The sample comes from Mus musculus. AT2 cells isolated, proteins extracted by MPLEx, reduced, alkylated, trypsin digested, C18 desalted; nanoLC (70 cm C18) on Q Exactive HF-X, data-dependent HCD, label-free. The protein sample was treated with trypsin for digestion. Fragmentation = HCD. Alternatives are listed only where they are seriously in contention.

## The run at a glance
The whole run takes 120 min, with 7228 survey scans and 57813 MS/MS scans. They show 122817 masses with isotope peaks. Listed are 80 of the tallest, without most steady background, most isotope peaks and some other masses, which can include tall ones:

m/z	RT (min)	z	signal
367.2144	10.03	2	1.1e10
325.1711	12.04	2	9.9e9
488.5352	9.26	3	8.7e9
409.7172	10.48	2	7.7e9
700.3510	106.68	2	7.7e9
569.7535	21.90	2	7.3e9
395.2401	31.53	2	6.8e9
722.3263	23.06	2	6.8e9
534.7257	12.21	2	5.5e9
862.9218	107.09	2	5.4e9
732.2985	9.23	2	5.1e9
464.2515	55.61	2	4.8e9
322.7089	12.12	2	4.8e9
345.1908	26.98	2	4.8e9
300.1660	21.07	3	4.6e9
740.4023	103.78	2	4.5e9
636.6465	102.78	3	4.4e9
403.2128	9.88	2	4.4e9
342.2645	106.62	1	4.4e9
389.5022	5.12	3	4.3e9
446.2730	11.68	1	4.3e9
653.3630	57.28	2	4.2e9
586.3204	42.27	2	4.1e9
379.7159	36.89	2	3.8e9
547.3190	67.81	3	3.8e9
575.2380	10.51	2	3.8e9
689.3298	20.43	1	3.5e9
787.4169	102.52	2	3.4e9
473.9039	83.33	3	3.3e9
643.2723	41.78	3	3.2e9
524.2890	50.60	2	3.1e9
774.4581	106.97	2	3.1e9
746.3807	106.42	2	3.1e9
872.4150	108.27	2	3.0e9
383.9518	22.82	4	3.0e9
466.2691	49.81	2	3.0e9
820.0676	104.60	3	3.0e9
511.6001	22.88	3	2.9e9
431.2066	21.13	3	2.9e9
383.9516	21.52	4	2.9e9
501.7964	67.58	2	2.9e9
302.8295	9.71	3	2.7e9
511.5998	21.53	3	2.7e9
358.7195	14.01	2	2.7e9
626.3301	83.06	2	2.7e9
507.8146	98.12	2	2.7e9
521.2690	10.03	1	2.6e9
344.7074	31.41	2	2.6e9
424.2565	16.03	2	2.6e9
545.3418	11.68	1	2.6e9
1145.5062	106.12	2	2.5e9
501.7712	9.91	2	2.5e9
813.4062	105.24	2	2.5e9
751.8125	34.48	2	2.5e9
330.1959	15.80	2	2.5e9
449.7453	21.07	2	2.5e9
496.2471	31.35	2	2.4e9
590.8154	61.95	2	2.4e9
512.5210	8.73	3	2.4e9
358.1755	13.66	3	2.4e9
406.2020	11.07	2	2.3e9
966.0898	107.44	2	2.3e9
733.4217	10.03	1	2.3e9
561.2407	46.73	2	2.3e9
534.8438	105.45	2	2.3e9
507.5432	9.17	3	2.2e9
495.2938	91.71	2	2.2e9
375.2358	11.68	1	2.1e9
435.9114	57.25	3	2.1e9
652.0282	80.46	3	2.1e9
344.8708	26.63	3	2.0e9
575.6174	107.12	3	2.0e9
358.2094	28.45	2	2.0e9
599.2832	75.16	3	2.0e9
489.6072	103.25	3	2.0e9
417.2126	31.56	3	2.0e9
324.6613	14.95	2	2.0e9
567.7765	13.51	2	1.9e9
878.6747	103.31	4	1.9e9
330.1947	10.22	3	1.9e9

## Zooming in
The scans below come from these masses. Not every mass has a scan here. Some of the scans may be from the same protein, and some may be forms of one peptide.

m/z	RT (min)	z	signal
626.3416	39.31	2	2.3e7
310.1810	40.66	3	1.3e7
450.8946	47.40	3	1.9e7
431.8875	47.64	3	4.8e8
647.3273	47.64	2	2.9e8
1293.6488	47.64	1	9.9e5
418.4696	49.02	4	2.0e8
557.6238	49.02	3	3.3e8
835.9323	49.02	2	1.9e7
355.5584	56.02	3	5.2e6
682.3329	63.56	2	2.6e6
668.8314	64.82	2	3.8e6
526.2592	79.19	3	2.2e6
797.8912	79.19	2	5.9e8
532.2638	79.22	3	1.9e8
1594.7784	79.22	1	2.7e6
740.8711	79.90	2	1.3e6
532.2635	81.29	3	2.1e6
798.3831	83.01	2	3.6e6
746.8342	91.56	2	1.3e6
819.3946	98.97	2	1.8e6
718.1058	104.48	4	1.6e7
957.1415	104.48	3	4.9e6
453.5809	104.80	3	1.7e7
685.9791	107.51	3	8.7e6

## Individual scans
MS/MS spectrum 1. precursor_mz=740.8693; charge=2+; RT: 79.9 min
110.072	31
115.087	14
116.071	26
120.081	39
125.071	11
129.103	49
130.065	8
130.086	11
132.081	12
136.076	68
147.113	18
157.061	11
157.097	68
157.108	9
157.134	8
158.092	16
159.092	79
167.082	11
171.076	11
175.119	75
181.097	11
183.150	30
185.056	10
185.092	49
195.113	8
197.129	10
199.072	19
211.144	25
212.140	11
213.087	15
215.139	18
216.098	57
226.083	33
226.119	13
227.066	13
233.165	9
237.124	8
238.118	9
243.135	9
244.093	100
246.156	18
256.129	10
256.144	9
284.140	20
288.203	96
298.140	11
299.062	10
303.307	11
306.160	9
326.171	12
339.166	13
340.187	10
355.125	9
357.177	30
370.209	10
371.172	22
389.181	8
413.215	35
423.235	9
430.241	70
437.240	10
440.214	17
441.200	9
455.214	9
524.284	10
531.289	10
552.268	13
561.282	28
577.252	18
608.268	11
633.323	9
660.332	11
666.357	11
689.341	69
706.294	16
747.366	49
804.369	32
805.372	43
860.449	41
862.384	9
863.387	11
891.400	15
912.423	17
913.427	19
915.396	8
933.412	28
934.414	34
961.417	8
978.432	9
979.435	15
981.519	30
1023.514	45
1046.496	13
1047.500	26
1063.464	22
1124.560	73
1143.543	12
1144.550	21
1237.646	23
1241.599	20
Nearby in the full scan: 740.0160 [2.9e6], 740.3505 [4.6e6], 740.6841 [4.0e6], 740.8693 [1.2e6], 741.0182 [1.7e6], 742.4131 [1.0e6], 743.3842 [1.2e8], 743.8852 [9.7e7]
Proposed sequence: NEITYLSEQDLR [very strong]
Source protein: Chitinase-like protein 4 (Chil4, Q91Z98)
Peak assignments:
y1: 175.12
y2: 288.20
y4: 531.29
y5: 660.33
y6: 747.37
y7: 860.45
y8: 1023.51
y9: 1124.56
y10: 1237.65
b2: 244.09
b3: 357.18
y1-H2O: 157.11
y1-NH3: 158.09
b2-H2O: 226.08
b2-NH3: 227.07
b3-H2O: 339.17
b4-H2O: 440.21
b4-NH3: 441.20
a2: 216.10
imm(Y): 136.08

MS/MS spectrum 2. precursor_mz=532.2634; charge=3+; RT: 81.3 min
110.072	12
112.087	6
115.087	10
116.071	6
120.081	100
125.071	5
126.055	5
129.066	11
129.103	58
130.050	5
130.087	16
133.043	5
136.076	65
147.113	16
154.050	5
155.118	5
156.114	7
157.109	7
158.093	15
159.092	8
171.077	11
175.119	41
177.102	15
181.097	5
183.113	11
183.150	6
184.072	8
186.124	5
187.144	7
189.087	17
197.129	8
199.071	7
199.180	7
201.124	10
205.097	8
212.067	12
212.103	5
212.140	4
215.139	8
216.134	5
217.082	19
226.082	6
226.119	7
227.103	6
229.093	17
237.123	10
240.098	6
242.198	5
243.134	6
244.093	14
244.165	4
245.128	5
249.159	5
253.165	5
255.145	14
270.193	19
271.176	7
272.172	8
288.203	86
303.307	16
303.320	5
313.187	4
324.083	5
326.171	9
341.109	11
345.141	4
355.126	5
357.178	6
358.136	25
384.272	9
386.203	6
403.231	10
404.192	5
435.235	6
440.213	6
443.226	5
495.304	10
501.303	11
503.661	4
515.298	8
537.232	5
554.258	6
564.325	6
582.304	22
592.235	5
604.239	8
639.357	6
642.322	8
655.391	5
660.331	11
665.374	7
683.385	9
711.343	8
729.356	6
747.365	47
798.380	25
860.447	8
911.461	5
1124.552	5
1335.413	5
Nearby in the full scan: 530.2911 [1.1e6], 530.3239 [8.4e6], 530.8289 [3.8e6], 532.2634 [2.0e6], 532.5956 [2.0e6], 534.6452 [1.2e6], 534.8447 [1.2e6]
Relative to scan 1, the neutral mass is about 114.04 Da heavier. The peaks in common include that scan's y1, y2, y5, y6, y7 and y9. Shifted by that mass: that scan's b2 to 358.14 (b3 here).
Proposed sequence: NNEITYLSEQDLR [very strong]
Source protein: Chitinase-like protein 4 (Chil4, Q91Z98)
Peak assignments:
y1: 175.12
y2: 288.20
y3: 403.23
y5: 660.33
y6: 747.37
y7: 860.45
y9: 1124.55
b2: 229.09
b3: 358.14
y1-H2O: 157.11
y1-NH3: 158.09
y2-H2O: 270.19
y2-NH3: 271.18
y3-NH3: 386.20
y5-H2O: 642.32
y6-H2O: 729.36
b2-NH3: 212.07
b3-NH3: 341.11
b5-H2O: 554.26
internal-SEQ: 345.14
internal-NEI: 357.18
imm(R-NH3): 112.09
imm(Y): 136.08

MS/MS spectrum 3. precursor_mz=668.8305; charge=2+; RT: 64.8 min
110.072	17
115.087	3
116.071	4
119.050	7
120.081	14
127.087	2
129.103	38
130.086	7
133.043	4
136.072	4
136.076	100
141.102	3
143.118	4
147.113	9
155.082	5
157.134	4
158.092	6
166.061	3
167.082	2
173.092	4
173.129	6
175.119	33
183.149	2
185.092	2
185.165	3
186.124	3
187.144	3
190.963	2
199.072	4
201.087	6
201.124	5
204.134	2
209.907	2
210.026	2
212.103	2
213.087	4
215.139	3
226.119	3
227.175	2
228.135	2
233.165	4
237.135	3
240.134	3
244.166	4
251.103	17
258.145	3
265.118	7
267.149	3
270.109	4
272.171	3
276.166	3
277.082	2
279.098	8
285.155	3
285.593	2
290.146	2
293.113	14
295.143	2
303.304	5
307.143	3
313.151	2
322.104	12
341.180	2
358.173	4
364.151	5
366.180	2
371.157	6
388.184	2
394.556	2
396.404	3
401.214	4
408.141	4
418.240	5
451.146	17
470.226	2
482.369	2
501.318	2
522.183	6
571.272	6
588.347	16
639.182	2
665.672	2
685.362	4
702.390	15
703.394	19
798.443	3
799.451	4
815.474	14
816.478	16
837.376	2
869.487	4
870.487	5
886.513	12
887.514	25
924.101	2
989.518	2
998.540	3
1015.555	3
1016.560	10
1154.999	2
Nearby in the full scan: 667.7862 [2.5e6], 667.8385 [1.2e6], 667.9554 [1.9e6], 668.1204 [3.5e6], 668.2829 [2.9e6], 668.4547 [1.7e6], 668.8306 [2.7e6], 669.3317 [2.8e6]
Proposed sequence: [Carbamyl]-DYEALNGLKDR [strong]
Source protein: Chitinase-like protein 4 (Chil4, Q91Z98)
Peak assignments:
y1: 175.12
y2: 290.15
y3: 418.24
y5: 588.35
y6: 702.39
y7: 815.47
y8: 886.51
y9: 1015.56
b2: 322.10
b3: 451.15
b4: 522.18
y1-NH3: 158.09
y3-NH3: 401.21
y6-NH3: 685.36
y7-NH3: 798.44
y8-NH3: 869.49
internal-LNG: 285.16
internal-YEA: 364.15
imm(Y): 136.08

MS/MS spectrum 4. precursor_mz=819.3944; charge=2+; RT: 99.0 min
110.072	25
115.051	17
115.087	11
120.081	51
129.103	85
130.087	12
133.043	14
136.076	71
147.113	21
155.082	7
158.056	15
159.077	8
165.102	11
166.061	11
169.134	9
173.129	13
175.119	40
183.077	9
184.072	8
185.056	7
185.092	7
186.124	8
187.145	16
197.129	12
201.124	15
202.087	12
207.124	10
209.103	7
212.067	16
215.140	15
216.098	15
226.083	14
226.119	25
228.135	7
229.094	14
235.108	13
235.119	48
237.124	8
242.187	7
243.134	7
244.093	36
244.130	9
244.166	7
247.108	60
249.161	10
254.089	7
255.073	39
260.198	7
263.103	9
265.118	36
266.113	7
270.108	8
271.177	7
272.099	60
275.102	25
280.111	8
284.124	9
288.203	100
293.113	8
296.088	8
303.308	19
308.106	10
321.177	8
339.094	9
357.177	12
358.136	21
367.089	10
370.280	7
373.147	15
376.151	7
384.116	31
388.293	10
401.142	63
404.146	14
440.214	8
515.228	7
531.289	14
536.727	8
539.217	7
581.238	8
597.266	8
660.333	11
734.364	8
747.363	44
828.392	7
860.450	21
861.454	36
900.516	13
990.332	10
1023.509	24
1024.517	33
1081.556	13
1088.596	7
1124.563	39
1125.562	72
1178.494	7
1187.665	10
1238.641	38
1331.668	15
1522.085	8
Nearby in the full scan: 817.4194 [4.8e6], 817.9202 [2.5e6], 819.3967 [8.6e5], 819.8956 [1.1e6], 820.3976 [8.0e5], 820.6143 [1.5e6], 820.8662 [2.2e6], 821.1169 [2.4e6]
Relative to scan 2, this peptide measures about 43.01 Da heavier. Shared peaks include scan 2's y1, y2, y5, y6, y7 and y9. Moved by the same mass: that scan's b2 to 272.10, b3 to 401.14.
Proposed sequence: [Carbamyl]-NNEITYLSEQDLR [strong]
Source protein: Chitinase-like protein 4 (Chil4, Q91Z98)
Peak assignments:
y1: 175.12
y2: 288.20
y4: 531.29
y5: 660.33
y6: 747.36
y7: 860.45
y8: 1023.51
y9: 1124.56
b1: 158.06
b2: 272.10
b3: 401.14
y2-NH3: 271.18
b2-H2O: 254.09
b2-NH3: 255.07
b3-NH3: 384.12
b5-H2O: 597.27
a3: 373.15
internal-NEI: 357.18
imm(Y): 136.08

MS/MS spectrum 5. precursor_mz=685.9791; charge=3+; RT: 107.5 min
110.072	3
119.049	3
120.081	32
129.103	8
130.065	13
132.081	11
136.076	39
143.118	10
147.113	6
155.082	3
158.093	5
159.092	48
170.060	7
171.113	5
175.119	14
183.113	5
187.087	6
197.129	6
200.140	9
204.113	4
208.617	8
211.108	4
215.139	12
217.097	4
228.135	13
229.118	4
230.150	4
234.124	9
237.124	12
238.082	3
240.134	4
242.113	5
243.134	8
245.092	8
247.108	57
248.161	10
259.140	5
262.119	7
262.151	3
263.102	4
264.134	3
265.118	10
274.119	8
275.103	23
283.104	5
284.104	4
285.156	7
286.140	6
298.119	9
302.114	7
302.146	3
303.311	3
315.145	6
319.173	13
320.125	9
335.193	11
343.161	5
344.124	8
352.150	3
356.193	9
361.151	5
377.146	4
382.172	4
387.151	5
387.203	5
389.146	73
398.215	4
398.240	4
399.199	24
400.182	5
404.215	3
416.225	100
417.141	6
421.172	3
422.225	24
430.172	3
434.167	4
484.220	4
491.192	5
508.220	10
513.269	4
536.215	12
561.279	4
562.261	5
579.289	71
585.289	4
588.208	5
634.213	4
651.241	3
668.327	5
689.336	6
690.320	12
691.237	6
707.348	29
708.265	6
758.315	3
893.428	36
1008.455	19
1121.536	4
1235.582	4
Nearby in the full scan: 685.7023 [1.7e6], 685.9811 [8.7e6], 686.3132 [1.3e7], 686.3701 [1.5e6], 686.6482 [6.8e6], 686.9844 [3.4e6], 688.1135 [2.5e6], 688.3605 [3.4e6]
Proposed sequence: [Gln->pyro-Glu]-QYNFDGLNLDWQYPGSR [very strong]
Source protein: Chitinase-like protein 4 (Chil4, Q91Z98) (or a close relative)
Peak assignments:
y1: 175.12
y2: 262.15
y3: 319.17
y4: 416.23
y4²⁺: 208.62
y5: 579.29
y6: 707.35
y7: 893.43
y8: 1008.46
y9: 1121.54
y9²⁺: 561.28
y10: 1235.58
b2: 275.10
b3: 389.15
b4: 536.22
b5: 651.24
b6: 708.27
y1-NH3: 158.09
y3-NH3: 302.15
y4-H2O: 398.22
y4-NH3: 399.20
y5-NH3: 562.26
y6-H2O: 689.34
y6-NH3: 690.32
b5-NH3: 634.21
b6-NH3: 691.24
a2: 247.11
a3: 361.15
a4: 508.22
internal-GL-CO: 143.12
internal-PG: 155.08
internal-GL: 171.11
internal-LN-CO: 200.14
internal-LN: 228.14
internal-LD: 229.12
internal-NF-CO: 234.12
internal-PGS: 242.11
internal-NF: 262.12
internal-FD: 263.10
internal-DW-CO: 274.12
internal-GLN: 285.16
internal-DGL: 286.14
internal-DW: 302.11
internal-WQ: 315.15
internal-FDG: 320.13
internal-NLD: 343.16
internal-NFD: 377.15
internal-GLNL: 398.24
internal-DGLN: 400.18
internal-DWQ: 430.17
internal-NFDG: 434.17
imm(F): 120.08
imm(Y): 136.08
imm(W): 159.09

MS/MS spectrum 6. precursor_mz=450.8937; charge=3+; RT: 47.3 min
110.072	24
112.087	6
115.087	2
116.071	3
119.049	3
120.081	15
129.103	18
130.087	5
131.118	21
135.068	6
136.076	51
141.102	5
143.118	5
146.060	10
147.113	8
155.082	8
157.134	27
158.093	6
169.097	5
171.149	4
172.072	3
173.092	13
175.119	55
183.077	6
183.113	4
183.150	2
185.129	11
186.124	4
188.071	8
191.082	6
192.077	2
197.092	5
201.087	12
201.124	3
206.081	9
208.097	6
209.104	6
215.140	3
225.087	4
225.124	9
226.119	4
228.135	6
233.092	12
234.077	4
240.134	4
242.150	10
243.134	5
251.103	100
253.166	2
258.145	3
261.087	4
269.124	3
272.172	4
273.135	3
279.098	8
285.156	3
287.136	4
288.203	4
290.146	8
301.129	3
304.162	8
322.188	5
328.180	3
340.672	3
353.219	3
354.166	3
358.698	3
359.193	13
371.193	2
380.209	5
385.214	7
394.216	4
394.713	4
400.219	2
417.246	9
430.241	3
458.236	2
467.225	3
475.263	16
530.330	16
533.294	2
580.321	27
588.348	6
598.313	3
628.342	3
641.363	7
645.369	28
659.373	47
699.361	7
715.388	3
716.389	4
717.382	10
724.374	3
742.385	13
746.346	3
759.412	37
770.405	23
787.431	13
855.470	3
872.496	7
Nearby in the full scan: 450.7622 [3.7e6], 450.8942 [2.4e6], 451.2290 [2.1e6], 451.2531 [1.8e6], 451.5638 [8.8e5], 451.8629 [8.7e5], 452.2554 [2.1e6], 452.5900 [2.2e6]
Proposed sequence: DYEALNGLK[Carbamidomethyl]DR [moderate]
Source protein: Chitinase-like protein 4 (Chil4, Q91Z98), if the peptide is right
Peak assignments:
y1: 175.12
y2: 290.15
y3: 475.26
y4: 588.35
y5: 645.37
y6: 759.41
y6²⁺: 380.21
y7: 872.50
b2: 279.10
y1-NH3: 158.09
y3-NH3: 458.24
y5-NH3: 628.34
y6-NH3: 742.39
y7-NH3: 855.47
b2-H2O: 261.09
a2: 251.10
internal-LNG: 285.16
imm(R-NH3): 112.09
imm(Y): 136.08

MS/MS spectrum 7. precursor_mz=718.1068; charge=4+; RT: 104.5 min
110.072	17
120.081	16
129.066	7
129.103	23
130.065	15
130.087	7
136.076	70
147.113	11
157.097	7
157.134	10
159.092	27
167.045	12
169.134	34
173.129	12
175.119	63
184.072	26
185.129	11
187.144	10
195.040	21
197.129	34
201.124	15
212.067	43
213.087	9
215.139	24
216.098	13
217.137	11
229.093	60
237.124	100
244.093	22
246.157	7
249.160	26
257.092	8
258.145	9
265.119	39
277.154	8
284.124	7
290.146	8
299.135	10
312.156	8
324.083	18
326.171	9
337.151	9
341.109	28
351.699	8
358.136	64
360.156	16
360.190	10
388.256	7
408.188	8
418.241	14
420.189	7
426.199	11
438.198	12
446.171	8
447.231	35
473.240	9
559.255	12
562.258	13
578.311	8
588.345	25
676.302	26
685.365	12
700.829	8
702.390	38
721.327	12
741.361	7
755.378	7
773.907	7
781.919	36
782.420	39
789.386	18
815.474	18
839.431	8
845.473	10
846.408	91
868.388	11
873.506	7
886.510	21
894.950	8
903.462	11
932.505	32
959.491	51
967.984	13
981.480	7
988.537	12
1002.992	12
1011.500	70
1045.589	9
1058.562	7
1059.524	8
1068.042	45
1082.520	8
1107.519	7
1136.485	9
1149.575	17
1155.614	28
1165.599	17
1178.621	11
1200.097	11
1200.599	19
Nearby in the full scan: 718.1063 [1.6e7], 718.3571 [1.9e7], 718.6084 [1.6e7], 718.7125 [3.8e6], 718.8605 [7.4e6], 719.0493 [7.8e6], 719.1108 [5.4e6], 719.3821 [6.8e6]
Relative to scan 2, the neutral mass is about 1274.63 Da heavier. Shared peaks include scan 2's b2, b3 and y1.
Proposed sequence: NNEITYLSEQDLRDYEALNGLKDR [very strong]
Source protein: Chitinase-like protein 4 (Chil4, Q91Z98)
Peak assignments:
y1: 175.12
y2: 290.15
y3: 418.24
y5: 588.35
y6: 702.39
y6²⁺: 351.70
y7: 815.47
y8: 886.51
y10: 1178.62
y13²⁺: 781.92
y14²⁺: 839.43
y15²⁺: 903.46
y16²⁺: 967.98
y17²⁺: 1011.50
y18²⁺: 1068.04
y19²⁺: 1149.58
y20²⁺: 1200.10
b2: 229.09
b3: 358.14
y6-NH3: 685.37
y15-NH3²⁺: 894.95
y17-NH3²⁺: 1002.99
y18-NH3²⁺: 1059.52
b2-NH3: 212.07
b3-NH3: 341.11
internal-AL-CO: 157.13
internal-LS-CO: 173.13
internal-AL: 185.13
internal-IT-CO: 187.14
internal-IT-H2O: 197.13
internal-LS: 201.12
internal-IT: 215.14
internal-NE-CO: 216.10
internal-TY-CO: 237.12
internal-NE: 244.09
internal-YL-CO: 249.16
internal-TY: 265.12
internal-YL: 277.15
imm(Y): 136.08
y13²⁺ iso1: 782.42
y20²⁺ iso1: 1200.60

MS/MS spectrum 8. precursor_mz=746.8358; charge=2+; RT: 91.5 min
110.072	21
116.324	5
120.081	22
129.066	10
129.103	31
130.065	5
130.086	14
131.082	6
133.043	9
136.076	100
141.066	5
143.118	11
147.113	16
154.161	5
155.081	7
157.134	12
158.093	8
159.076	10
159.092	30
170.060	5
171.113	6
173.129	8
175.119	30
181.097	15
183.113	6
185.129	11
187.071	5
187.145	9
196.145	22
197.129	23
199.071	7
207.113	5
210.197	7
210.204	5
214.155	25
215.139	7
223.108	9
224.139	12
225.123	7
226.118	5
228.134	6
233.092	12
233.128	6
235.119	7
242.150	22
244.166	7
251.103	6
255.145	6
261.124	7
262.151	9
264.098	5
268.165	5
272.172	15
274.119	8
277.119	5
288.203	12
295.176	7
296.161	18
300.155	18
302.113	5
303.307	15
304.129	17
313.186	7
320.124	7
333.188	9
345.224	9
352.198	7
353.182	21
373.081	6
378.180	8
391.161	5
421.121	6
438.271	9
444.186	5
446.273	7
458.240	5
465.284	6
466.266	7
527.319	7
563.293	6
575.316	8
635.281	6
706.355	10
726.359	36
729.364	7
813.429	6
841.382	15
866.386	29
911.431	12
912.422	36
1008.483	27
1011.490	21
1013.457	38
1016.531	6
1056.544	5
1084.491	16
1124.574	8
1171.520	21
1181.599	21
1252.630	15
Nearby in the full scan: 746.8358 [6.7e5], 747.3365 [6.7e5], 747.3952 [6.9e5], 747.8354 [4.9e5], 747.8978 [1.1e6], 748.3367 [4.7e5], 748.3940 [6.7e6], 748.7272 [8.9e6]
Proposed sequence: ASYSAFC[Carbamidomethyl]MELASR [very strong]
Source protein: Platelet-activating factor acetylhydrolase 2, cytoplasmic (Pafah2, Q8VDG7)
Peak assignments:
y1: 175.12
y2: 262.15
y3: 333.19
y4: 446.27
y5: 575.32
y6: 706.36
y7: 866.39
y8: 1013.46
y9: 1084.49
y10: 1171.52
b2: 159.08
y1-NH3: 158.09
b2-H2O: 141.07
b3-H2O: 304.13
b4-H2O: 391.16
a2: 131.08
internal-C[Carbamidomethyl]ME: 421.12
imm(F): 120.08
imm(C(cam)): 133.04
imm(Y): 136.08
Probably co-isolated: LADWPYIEQC[Carbamidomethyl]AK (2+, m/z 747.36): y1 147.11, b2 185.13, b3 300.16, y3 378.18, y5 635.28, y7 911.43, y8 1008.48

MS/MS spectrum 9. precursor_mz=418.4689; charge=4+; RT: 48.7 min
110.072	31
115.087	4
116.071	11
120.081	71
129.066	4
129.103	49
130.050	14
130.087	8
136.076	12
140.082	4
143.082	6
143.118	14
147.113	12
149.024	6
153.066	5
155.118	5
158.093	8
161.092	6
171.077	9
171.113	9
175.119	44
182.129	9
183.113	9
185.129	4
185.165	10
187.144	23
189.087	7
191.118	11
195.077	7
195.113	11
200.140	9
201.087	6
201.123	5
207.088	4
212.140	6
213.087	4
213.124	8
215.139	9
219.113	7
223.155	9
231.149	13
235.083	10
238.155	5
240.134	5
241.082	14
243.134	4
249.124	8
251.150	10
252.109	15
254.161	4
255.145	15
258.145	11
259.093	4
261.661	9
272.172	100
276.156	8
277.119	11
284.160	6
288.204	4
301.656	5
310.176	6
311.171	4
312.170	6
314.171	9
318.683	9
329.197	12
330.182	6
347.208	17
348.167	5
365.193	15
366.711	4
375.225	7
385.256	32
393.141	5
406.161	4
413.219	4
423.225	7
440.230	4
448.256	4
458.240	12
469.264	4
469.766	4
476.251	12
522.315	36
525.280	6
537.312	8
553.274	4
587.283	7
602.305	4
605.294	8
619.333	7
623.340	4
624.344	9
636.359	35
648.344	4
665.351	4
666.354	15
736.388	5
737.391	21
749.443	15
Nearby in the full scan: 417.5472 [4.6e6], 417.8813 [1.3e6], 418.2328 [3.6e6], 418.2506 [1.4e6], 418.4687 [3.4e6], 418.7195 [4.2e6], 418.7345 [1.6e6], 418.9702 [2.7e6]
Proposed sequence: KAFEEESTLNHIPR [very strong]
Source protein: Chitinase-like protein 4 (Chil4, Q91Z98)
Peak assignments:
y1: 175.12
y2: 272.17
y3: 385.26
y4: 522.32
y4²⁺: 261.66
y5: 636.36
y5²⁺: 318.68
y6: 749.44
y6²⁺: 375.23
y8²⁺: 469.26
b2: 200.14
b3: 347.21
b4: 476.25
b5: 605.29
y1-NH3: 158.09
y2-H2O: 254.16
y2-NH3: 255.15
y5-NH3: 619.33
y6-NH3²⁺: 366.71
b2-H2O: 182.13
b2-NH3: 183.11
b3-H2O: 329.20
b3-NH3: 330.18
b4-H2O: 458.24
b5-H2O: 587.28
a4: 448.26
internal-ST-CO: 161.09
internal-ST-H2O: 171.08
internal-TL-CO: 187.14
internal-ST: 189.09
internal-AF-CO: 191.12
internal-TL: 215.14
internal-AF: 219.11
internal-HI-CO: 223.16
internal-EE-H2O: 241.08
internal-FE-CO: 249.12
internal-HI: 251.15
internal-NH: 252.11
internal-EE: 259.09
internal-FE: 277.12
internal-LNH: 365.19
internal-FEE: 406.16
imm(H): 110.07
imm(F): 120.08
y8²⁺ iso1: 469.77

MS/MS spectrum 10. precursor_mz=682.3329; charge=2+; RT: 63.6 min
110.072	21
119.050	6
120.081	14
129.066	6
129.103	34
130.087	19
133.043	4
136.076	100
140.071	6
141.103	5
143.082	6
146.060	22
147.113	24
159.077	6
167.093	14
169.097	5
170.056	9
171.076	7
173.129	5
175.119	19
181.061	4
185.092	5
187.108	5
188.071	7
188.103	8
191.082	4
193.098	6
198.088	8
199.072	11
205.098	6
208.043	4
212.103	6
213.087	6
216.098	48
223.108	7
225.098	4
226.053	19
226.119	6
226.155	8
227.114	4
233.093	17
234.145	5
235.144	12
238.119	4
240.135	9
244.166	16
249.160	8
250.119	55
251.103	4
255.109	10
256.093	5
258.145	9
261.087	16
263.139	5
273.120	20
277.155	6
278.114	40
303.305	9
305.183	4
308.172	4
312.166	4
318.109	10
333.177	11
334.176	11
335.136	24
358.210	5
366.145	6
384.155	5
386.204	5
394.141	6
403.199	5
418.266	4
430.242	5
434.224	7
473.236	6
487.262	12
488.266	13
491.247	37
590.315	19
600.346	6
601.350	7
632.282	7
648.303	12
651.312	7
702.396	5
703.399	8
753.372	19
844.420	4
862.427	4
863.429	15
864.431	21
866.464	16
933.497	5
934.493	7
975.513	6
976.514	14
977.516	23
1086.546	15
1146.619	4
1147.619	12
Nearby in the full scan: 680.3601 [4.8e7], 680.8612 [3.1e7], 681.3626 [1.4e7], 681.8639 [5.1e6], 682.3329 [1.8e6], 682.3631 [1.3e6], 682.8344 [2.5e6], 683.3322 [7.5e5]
Proposed sequence: NYGYIYVGTGEK [very strong]
Source protein: Radial spoke head protein 9 homolog (Rsph9, Q9D9V4)
Peak assignments:
y1: 147.11
y3: 333.18
y4: 434.22
y5: 491.25
y6: 590.32
y7: 753.37
y8: 866.46
y10: 1086.55
b2: 278.11
b3: 335.14
y1-H2O: 129.10
y1-NH3: 130.09
y2-H2O: 258.15
y5-H2O: 473.24
b2-NH3: 261.09
b3-NH3: 318.11
a2: 250.12
internal-GTG-H2O: 198.09
internal-GTG: 216.10
internal-GYI: 334.18
internal-YGY: 384.16
imm(Y): 136.08

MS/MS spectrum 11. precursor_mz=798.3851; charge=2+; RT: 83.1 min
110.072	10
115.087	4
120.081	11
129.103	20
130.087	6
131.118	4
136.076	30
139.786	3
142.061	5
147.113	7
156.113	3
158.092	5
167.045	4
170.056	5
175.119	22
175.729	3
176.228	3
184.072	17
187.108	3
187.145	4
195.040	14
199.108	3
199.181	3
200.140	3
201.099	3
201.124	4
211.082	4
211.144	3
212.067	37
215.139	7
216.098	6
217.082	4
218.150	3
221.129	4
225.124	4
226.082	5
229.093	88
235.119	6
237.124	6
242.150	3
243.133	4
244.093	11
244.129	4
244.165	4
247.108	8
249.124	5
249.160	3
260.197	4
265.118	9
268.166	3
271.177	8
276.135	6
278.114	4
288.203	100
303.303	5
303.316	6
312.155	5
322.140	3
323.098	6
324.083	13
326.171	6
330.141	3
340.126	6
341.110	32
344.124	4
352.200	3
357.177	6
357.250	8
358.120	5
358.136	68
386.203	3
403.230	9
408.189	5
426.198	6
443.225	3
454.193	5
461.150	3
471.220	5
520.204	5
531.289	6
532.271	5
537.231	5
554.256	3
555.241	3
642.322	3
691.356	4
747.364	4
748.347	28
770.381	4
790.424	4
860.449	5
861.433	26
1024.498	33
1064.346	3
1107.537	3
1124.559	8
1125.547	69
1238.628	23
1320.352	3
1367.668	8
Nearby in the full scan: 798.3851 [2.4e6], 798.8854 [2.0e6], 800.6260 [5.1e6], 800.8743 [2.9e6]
Compared with scan 2, this peptide measures about 0.99 Da heavier. Shared peaks include that scan's b2, b3, y1, y2 and y3. Moved by the same mass: that scan's y6 to 748.35, y7 to 861.43, y9 to 1125.55.
Proposed sequence: NNEITYLSEQ[Deamidated]DLR [strong]
Source protein: Chitinase-like protein 4 (Chil4, Q91Z98)
Peak assignments:
y1: 175.12
y2: 288.20
y3: 403.23
y4: 532.27
y6: 748.35
y7: 861.43
y8: 1024.50
y9: 1125.55
y10: 1238.63
y11: 1367.67
b2: 229.09
b3: 358.14
b4: 471.22
y1-NH3: 158.09
y2-NH3: 271.18
y3-NH3: 386.20
y9-H2O: 1107.54
b2-H2O: 211.08
b2-NH3: 212.07
b3-H2O: 340.13
b3-NH3: 341.11
b4-NH3: 454.19
b5-H2O: 554.26
b5-NH3: 555.24
a2: 201.10
a3: 330.14
a4: 443.23
internal-IT-CO: 187.15
internal-LS: 201.12
internal-IT: 215.14
internal-NE-CO: 216.10
internal-SE: 217.08
internal-EI-H2O: 225.12
internal-NE-H2O: 226.08
internal-TY-CO: 237.12
internal-EI: 243.13
internal-NE: 244.09
internal-TY-H2O: 247.11
internal-TY: 265.12
internal-NEI: 357.18
internal-SEQ[Deamidated]D: 461.15
imm(Y): 136.08

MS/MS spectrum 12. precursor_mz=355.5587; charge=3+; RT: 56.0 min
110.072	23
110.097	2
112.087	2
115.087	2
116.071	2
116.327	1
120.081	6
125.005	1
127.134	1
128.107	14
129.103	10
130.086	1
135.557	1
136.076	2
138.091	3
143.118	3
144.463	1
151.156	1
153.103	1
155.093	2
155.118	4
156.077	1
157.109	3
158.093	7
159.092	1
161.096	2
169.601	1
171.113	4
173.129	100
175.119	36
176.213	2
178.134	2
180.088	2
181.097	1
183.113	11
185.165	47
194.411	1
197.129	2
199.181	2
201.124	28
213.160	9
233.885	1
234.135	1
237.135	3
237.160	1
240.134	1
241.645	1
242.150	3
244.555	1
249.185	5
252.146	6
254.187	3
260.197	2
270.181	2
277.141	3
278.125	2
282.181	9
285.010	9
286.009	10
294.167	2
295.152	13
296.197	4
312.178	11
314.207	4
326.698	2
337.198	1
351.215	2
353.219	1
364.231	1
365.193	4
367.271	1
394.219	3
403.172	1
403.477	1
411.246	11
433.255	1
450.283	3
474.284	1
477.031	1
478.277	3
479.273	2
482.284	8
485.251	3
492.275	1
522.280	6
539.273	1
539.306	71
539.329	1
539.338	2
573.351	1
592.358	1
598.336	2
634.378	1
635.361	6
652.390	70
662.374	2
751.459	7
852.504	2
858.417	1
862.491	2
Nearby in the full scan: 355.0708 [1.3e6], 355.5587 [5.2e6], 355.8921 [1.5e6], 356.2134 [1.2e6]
Proposed sequence: IVTVLGAVHR [very strong]
Source protein: Platelet-activating factor acetylhydrolase 2, cytoplasmic (Pafah2, Q8VDG7)
Peak assignments:
y1: 175.12
y2: 312.18
y3: 411.25
y4: 482.28
y4²⁺: 241.65
y5: 539.31
y6: 652.39
y6²⁺: 326.70
y7: 751.46
y8: 852.50
b2: 213.16
b3: 314.21
y1-H2O: 157.11
y1-NH3: 158.09
y2-H2O: 294.17
y2-NH3: 295.15
y3-NH3: 394.22
y5-NH3: 522.28
y6-NH3: 635.36
b3-H2O: 296.20
a2: 185.17
internal-LG-CO: 143.12
internal-LG: 171.11
internal-VT-CO: 173.13
internal-VT-H2O: 183.11
internal-VT: 201.12
internal-VH: 237.14
internal-LGA: 242.15
internal-VLG: 270.18
internal-GAVH: 365.19
imm(H): 110.07
imm(R-NH3): 112.09

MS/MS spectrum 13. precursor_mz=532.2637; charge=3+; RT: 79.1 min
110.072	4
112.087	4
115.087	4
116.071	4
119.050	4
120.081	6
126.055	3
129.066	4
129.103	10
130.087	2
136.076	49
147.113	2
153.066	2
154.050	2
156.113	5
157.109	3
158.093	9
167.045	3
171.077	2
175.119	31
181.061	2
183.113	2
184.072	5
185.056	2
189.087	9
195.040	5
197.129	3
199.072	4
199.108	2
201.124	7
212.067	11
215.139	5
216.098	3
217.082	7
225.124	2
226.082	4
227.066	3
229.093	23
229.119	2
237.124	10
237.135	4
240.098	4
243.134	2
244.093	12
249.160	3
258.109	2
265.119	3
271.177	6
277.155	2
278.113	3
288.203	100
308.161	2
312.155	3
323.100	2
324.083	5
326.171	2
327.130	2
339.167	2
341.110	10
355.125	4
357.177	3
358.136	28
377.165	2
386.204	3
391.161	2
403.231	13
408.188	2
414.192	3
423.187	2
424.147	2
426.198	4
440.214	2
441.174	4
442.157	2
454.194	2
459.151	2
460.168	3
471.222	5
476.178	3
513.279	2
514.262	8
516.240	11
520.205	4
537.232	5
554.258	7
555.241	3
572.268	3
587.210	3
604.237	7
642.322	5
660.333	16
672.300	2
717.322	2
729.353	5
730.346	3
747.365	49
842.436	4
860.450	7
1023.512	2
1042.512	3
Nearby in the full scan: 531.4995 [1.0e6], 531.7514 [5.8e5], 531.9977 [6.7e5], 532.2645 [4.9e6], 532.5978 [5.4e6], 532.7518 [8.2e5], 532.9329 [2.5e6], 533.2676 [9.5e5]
The same precursor as scan 2, but 2 min earlier. Shared peaks include scan 2's b2, b3, y1, y2, y3, y5, y6 and y7.
Proposed sequence: NNEITYLSEQDLR [very strong]
Source protein: Chitinase-like protein 4 (Chil4, Q91Z98)
Peak assignments:
y1: 175.12
y2: 288.20
y3: 403.23
y5: 660.33
y6: 747.37
y7: 860.45
y8: 1023.51
b2: 229.09
b3: 358.14
b4: 471.22
b5: 572.27
y1-H2O: 157.11
y1-NH3: 158.09
y2-NH3: 271.18
y3-NH3: 386.20
y4-H2O: 513.28
y4-NH3: 514.26
y5-H2O: 642.32
y6-H2O: 729.35
y7-H2O: 842.44
b2-NH3: 212.07
b3-NH3: 341.11
b4-NH3: 454.19
b5-H2O: 554.26
b5-NH3: 555.24
b6-H2O: 717.32
internal-LS-H2O: 183.11
internal-SE-CO: 189.09
internal-IT-H2O: 197.13
internal-SE-H2O: 199.07
internal-LS: 201.12
internal-IT: 215.14
internal-NE-CO: 216.10
internal-SE: 217.08
internal-EI-H2O: 225.12
internal-NE-H2O: 226.08
internal-DL: 229.12
internal-TY-CO: 237.12
internal-EQ-H2O: 240.10
internal-EI: 243.13
internal-NE: 244.09
internal-YL-CO: 249.16
internal-EQ: 258.11
internal-TY: 265.12
internal-YL: 277.16
internal-NEI-H2O: 339.17
internal-NEI: 357.18
internal-SEQD: 460.17
imm(R-NH3): 112.09
imm(Y): 136.08

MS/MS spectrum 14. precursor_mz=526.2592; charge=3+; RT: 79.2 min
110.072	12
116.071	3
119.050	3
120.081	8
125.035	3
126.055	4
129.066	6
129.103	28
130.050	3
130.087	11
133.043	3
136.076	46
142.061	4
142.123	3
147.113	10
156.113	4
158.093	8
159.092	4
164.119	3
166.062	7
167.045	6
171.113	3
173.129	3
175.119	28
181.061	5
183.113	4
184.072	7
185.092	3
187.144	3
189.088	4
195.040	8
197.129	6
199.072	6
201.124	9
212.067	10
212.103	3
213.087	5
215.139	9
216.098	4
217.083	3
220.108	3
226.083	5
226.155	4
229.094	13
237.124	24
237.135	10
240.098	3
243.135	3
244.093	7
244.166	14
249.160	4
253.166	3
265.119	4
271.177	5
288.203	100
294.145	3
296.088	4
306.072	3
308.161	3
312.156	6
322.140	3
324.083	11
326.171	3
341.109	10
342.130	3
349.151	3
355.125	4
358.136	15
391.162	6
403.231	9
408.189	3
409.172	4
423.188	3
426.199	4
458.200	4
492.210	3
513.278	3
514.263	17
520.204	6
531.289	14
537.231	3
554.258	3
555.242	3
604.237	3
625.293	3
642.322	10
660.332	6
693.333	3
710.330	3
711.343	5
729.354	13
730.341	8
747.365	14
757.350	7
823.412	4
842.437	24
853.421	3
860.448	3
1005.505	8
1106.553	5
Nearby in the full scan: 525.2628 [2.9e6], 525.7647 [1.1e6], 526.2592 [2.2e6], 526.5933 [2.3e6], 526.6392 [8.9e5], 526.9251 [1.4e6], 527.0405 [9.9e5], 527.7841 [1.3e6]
Proposed sequence: unassigned

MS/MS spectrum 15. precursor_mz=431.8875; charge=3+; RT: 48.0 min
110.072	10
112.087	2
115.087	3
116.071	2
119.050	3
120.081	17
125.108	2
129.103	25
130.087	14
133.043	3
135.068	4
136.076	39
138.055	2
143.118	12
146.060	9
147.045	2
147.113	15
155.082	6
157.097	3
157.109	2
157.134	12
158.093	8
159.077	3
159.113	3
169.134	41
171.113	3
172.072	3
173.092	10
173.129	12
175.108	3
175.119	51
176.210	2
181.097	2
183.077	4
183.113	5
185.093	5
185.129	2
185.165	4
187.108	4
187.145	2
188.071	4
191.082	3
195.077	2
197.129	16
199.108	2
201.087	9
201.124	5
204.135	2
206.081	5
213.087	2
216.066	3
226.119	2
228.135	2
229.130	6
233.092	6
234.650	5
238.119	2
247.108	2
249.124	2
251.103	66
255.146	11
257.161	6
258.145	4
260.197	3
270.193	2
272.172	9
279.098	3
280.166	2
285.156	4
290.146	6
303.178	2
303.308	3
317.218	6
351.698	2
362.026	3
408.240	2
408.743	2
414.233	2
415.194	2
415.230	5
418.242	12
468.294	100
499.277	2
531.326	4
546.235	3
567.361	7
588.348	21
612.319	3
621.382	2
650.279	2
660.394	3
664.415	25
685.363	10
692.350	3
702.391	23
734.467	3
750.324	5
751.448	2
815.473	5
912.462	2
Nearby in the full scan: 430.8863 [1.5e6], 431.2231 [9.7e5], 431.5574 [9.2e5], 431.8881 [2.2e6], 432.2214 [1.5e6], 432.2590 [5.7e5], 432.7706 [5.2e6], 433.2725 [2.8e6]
Relative to scan 3, this peptide measures about 43.01 Da lighter. Shared peaks include scan 3's y1, y2, y3, y5, y6 and y7. Shifted by that mass: scan 3's b2 to 279.10.
Proposed sequence: DYEALNGLKDR [very strong]
Source protein: Chitinase-like protein 4 (Chil4, Q91Z98)
Peak assignments:
y1: 175.12
y2: 290.15
y3: 418.24
y4: 531.33
y5: 588.35
y6: 702.39
y6²⁺: 351.70
y7: 815.47
y7²⁺: 408.24
b2: 279.10
y1-H2O: 157.11
y1-NH3: 158.09
y4-H2O²⁺: 257.16
y6-NH3: 685.36
y9-H2O²⁺: 499.28
a2: 251.10
internal-LNG: 285.16
internal-GLKD: 414.23
imm(R-NH3): 112.09
imm(Y): 136.08

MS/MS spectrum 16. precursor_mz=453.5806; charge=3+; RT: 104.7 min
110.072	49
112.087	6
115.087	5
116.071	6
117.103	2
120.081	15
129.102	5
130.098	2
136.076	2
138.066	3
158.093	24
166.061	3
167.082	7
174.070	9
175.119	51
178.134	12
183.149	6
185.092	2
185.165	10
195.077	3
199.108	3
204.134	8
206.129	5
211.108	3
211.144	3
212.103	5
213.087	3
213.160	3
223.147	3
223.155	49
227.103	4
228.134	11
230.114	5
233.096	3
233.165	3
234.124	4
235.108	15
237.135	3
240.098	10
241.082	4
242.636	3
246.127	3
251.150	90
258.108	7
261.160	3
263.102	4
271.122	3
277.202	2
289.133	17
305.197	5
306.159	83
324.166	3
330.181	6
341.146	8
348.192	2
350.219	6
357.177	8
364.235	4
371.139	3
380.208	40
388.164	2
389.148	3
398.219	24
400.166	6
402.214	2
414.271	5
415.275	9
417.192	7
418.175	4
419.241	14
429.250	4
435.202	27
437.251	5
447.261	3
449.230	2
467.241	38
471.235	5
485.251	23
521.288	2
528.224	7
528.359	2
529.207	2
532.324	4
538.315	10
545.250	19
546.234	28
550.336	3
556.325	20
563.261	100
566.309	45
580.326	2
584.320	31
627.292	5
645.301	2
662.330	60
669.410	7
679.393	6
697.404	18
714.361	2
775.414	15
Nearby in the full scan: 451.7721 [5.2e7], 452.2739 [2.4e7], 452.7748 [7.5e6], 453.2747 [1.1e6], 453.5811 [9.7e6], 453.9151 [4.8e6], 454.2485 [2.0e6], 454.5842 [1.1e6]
Proposed sequence: HLFSVLVQEMR [very strong]
Source protein: Chitinase-like protein 4 (Chil4, Q91Z98)
Peak assignments:
y1: 175.12
y2: 306.16
y3: 435.20
y4: 563.26
y5: 662.33
y6: 775.41
b2: 251.15
b3: 398.22
b4: 485.25
b5: 584.32
b6: 697.40
y1-NH3: 158.09
y2-NH3: 289.13
y3-H2O: 417.19
y3-NH3: 418.18
y4-H2O: 545.25
y4-NH3: 546.23
y5-NH3: 645.30
b3-H2O: 380.21
b4-H2O: 467.24
b4-H2O²⁺: 234.12
b5-H2O: 566.31
b6-H2O: 679.39
a2: 223.16
a5: 556.33
a6: 669.41
internal-VL-CO: 185.17
internal-VL: 213.16
internal-VQ: 228.13
internal-QE-CO: 230.11
internal-LF-CO: 233.17
internal-FS: 235.11
internal-QE-H2O: 240.10
internal-QE: 258.11
internal-LF: 261.16
internal-LFS-H2O: 330.18
internal-LFS: 348.19
internal-VQE: 357.18
internal-QEM-H2O: 371.14
internal-QEM: 389.15
internal-LFSV: 447.26
imm(H): 110.07
imm(R-NH3): 112.09
imm(F): 120.08

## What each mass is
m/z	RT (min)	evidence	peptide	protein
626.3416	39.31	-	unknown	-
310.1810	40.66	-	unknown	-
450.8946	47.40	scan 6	DYEALNGLK[Carbamidomethyl]DR (uncertain)	Chil4, if the peptide is right
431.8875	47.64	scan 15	DYEALNGLKDR	Chil4
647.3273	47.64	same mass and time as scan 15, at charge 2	DYEALNGLKDR	Chil4
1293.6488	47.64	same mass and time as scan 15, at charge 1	DYEALNGLKDR	Chil4
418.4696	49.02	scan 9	KAFEEESTLNHIPR	Chil4
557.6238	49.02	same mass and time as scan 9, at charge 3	KAFEEESTLNHIPR	Chil4
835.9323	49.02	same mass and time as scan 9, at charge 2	KAFEEESTLNHIPR	Chil4
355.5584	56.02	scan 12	IVTVLGAVHR	Pafah2
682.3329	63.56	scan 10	NYGYIYVGTGEK	Rsph9
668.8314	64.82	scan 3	[Carbamyl]-DYEALNGLKDR	Chil4
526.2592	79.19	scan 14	unknown	-
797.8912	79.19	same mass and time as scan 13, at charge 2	NNEITYLSEQDLR	Chil4
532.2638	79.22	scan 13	NNEITYLSEQDLR	Chil4
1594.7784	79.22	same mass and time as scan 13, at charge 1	NNEITYLSEQDLR	Chil4
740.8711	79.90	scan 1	NEITYLSEQDLR	Chil4
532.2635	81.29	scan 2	NNEITYLSEQDLR	Chil4
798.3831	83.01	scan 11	NNEITYLSEQ[Deamidated]DLR	Chil4
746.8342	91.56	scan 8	ASYSAFC[Carbamidomethyl]MELASR	Pafah2
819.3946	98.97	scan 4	[Carbamyl]-NNEITYLSEQDLR	Chil4
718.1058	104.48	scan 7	NNEITYLSEQDLRDYEALNGLKDR	Chil4
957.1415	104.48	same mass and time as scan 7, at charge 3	NNEITYLSEQDLRDYEALNGLKDR	Chil4
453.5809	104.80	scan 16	HLFSVLVQEMR	Chil4
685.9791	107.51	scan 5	[Gln->pyro-Glu]-QYNFDGLNLDWQYPGSR	Chil4 (or a close relative)

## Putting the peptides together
- Scans 1, 2, 3, 4, 5, 7, 9, 11, 13, 15 and 16: 7 peptides of Chitinase-like protein 4 (Chil4, Q91Z98). These scans cover residues 63-86, 129-145 and 153-177 of its 402 residues. 1 of the peptides could also come from a close relative. Scan 6 may belong here too.
- Scans 8 and 12: 2 peptides of Platelet-activating factor acetylhydrolase 2, cytoplasmic (Pafah2, Q8VDG7). These scans cover residues 114-126 and 304-313 of its 390 residues.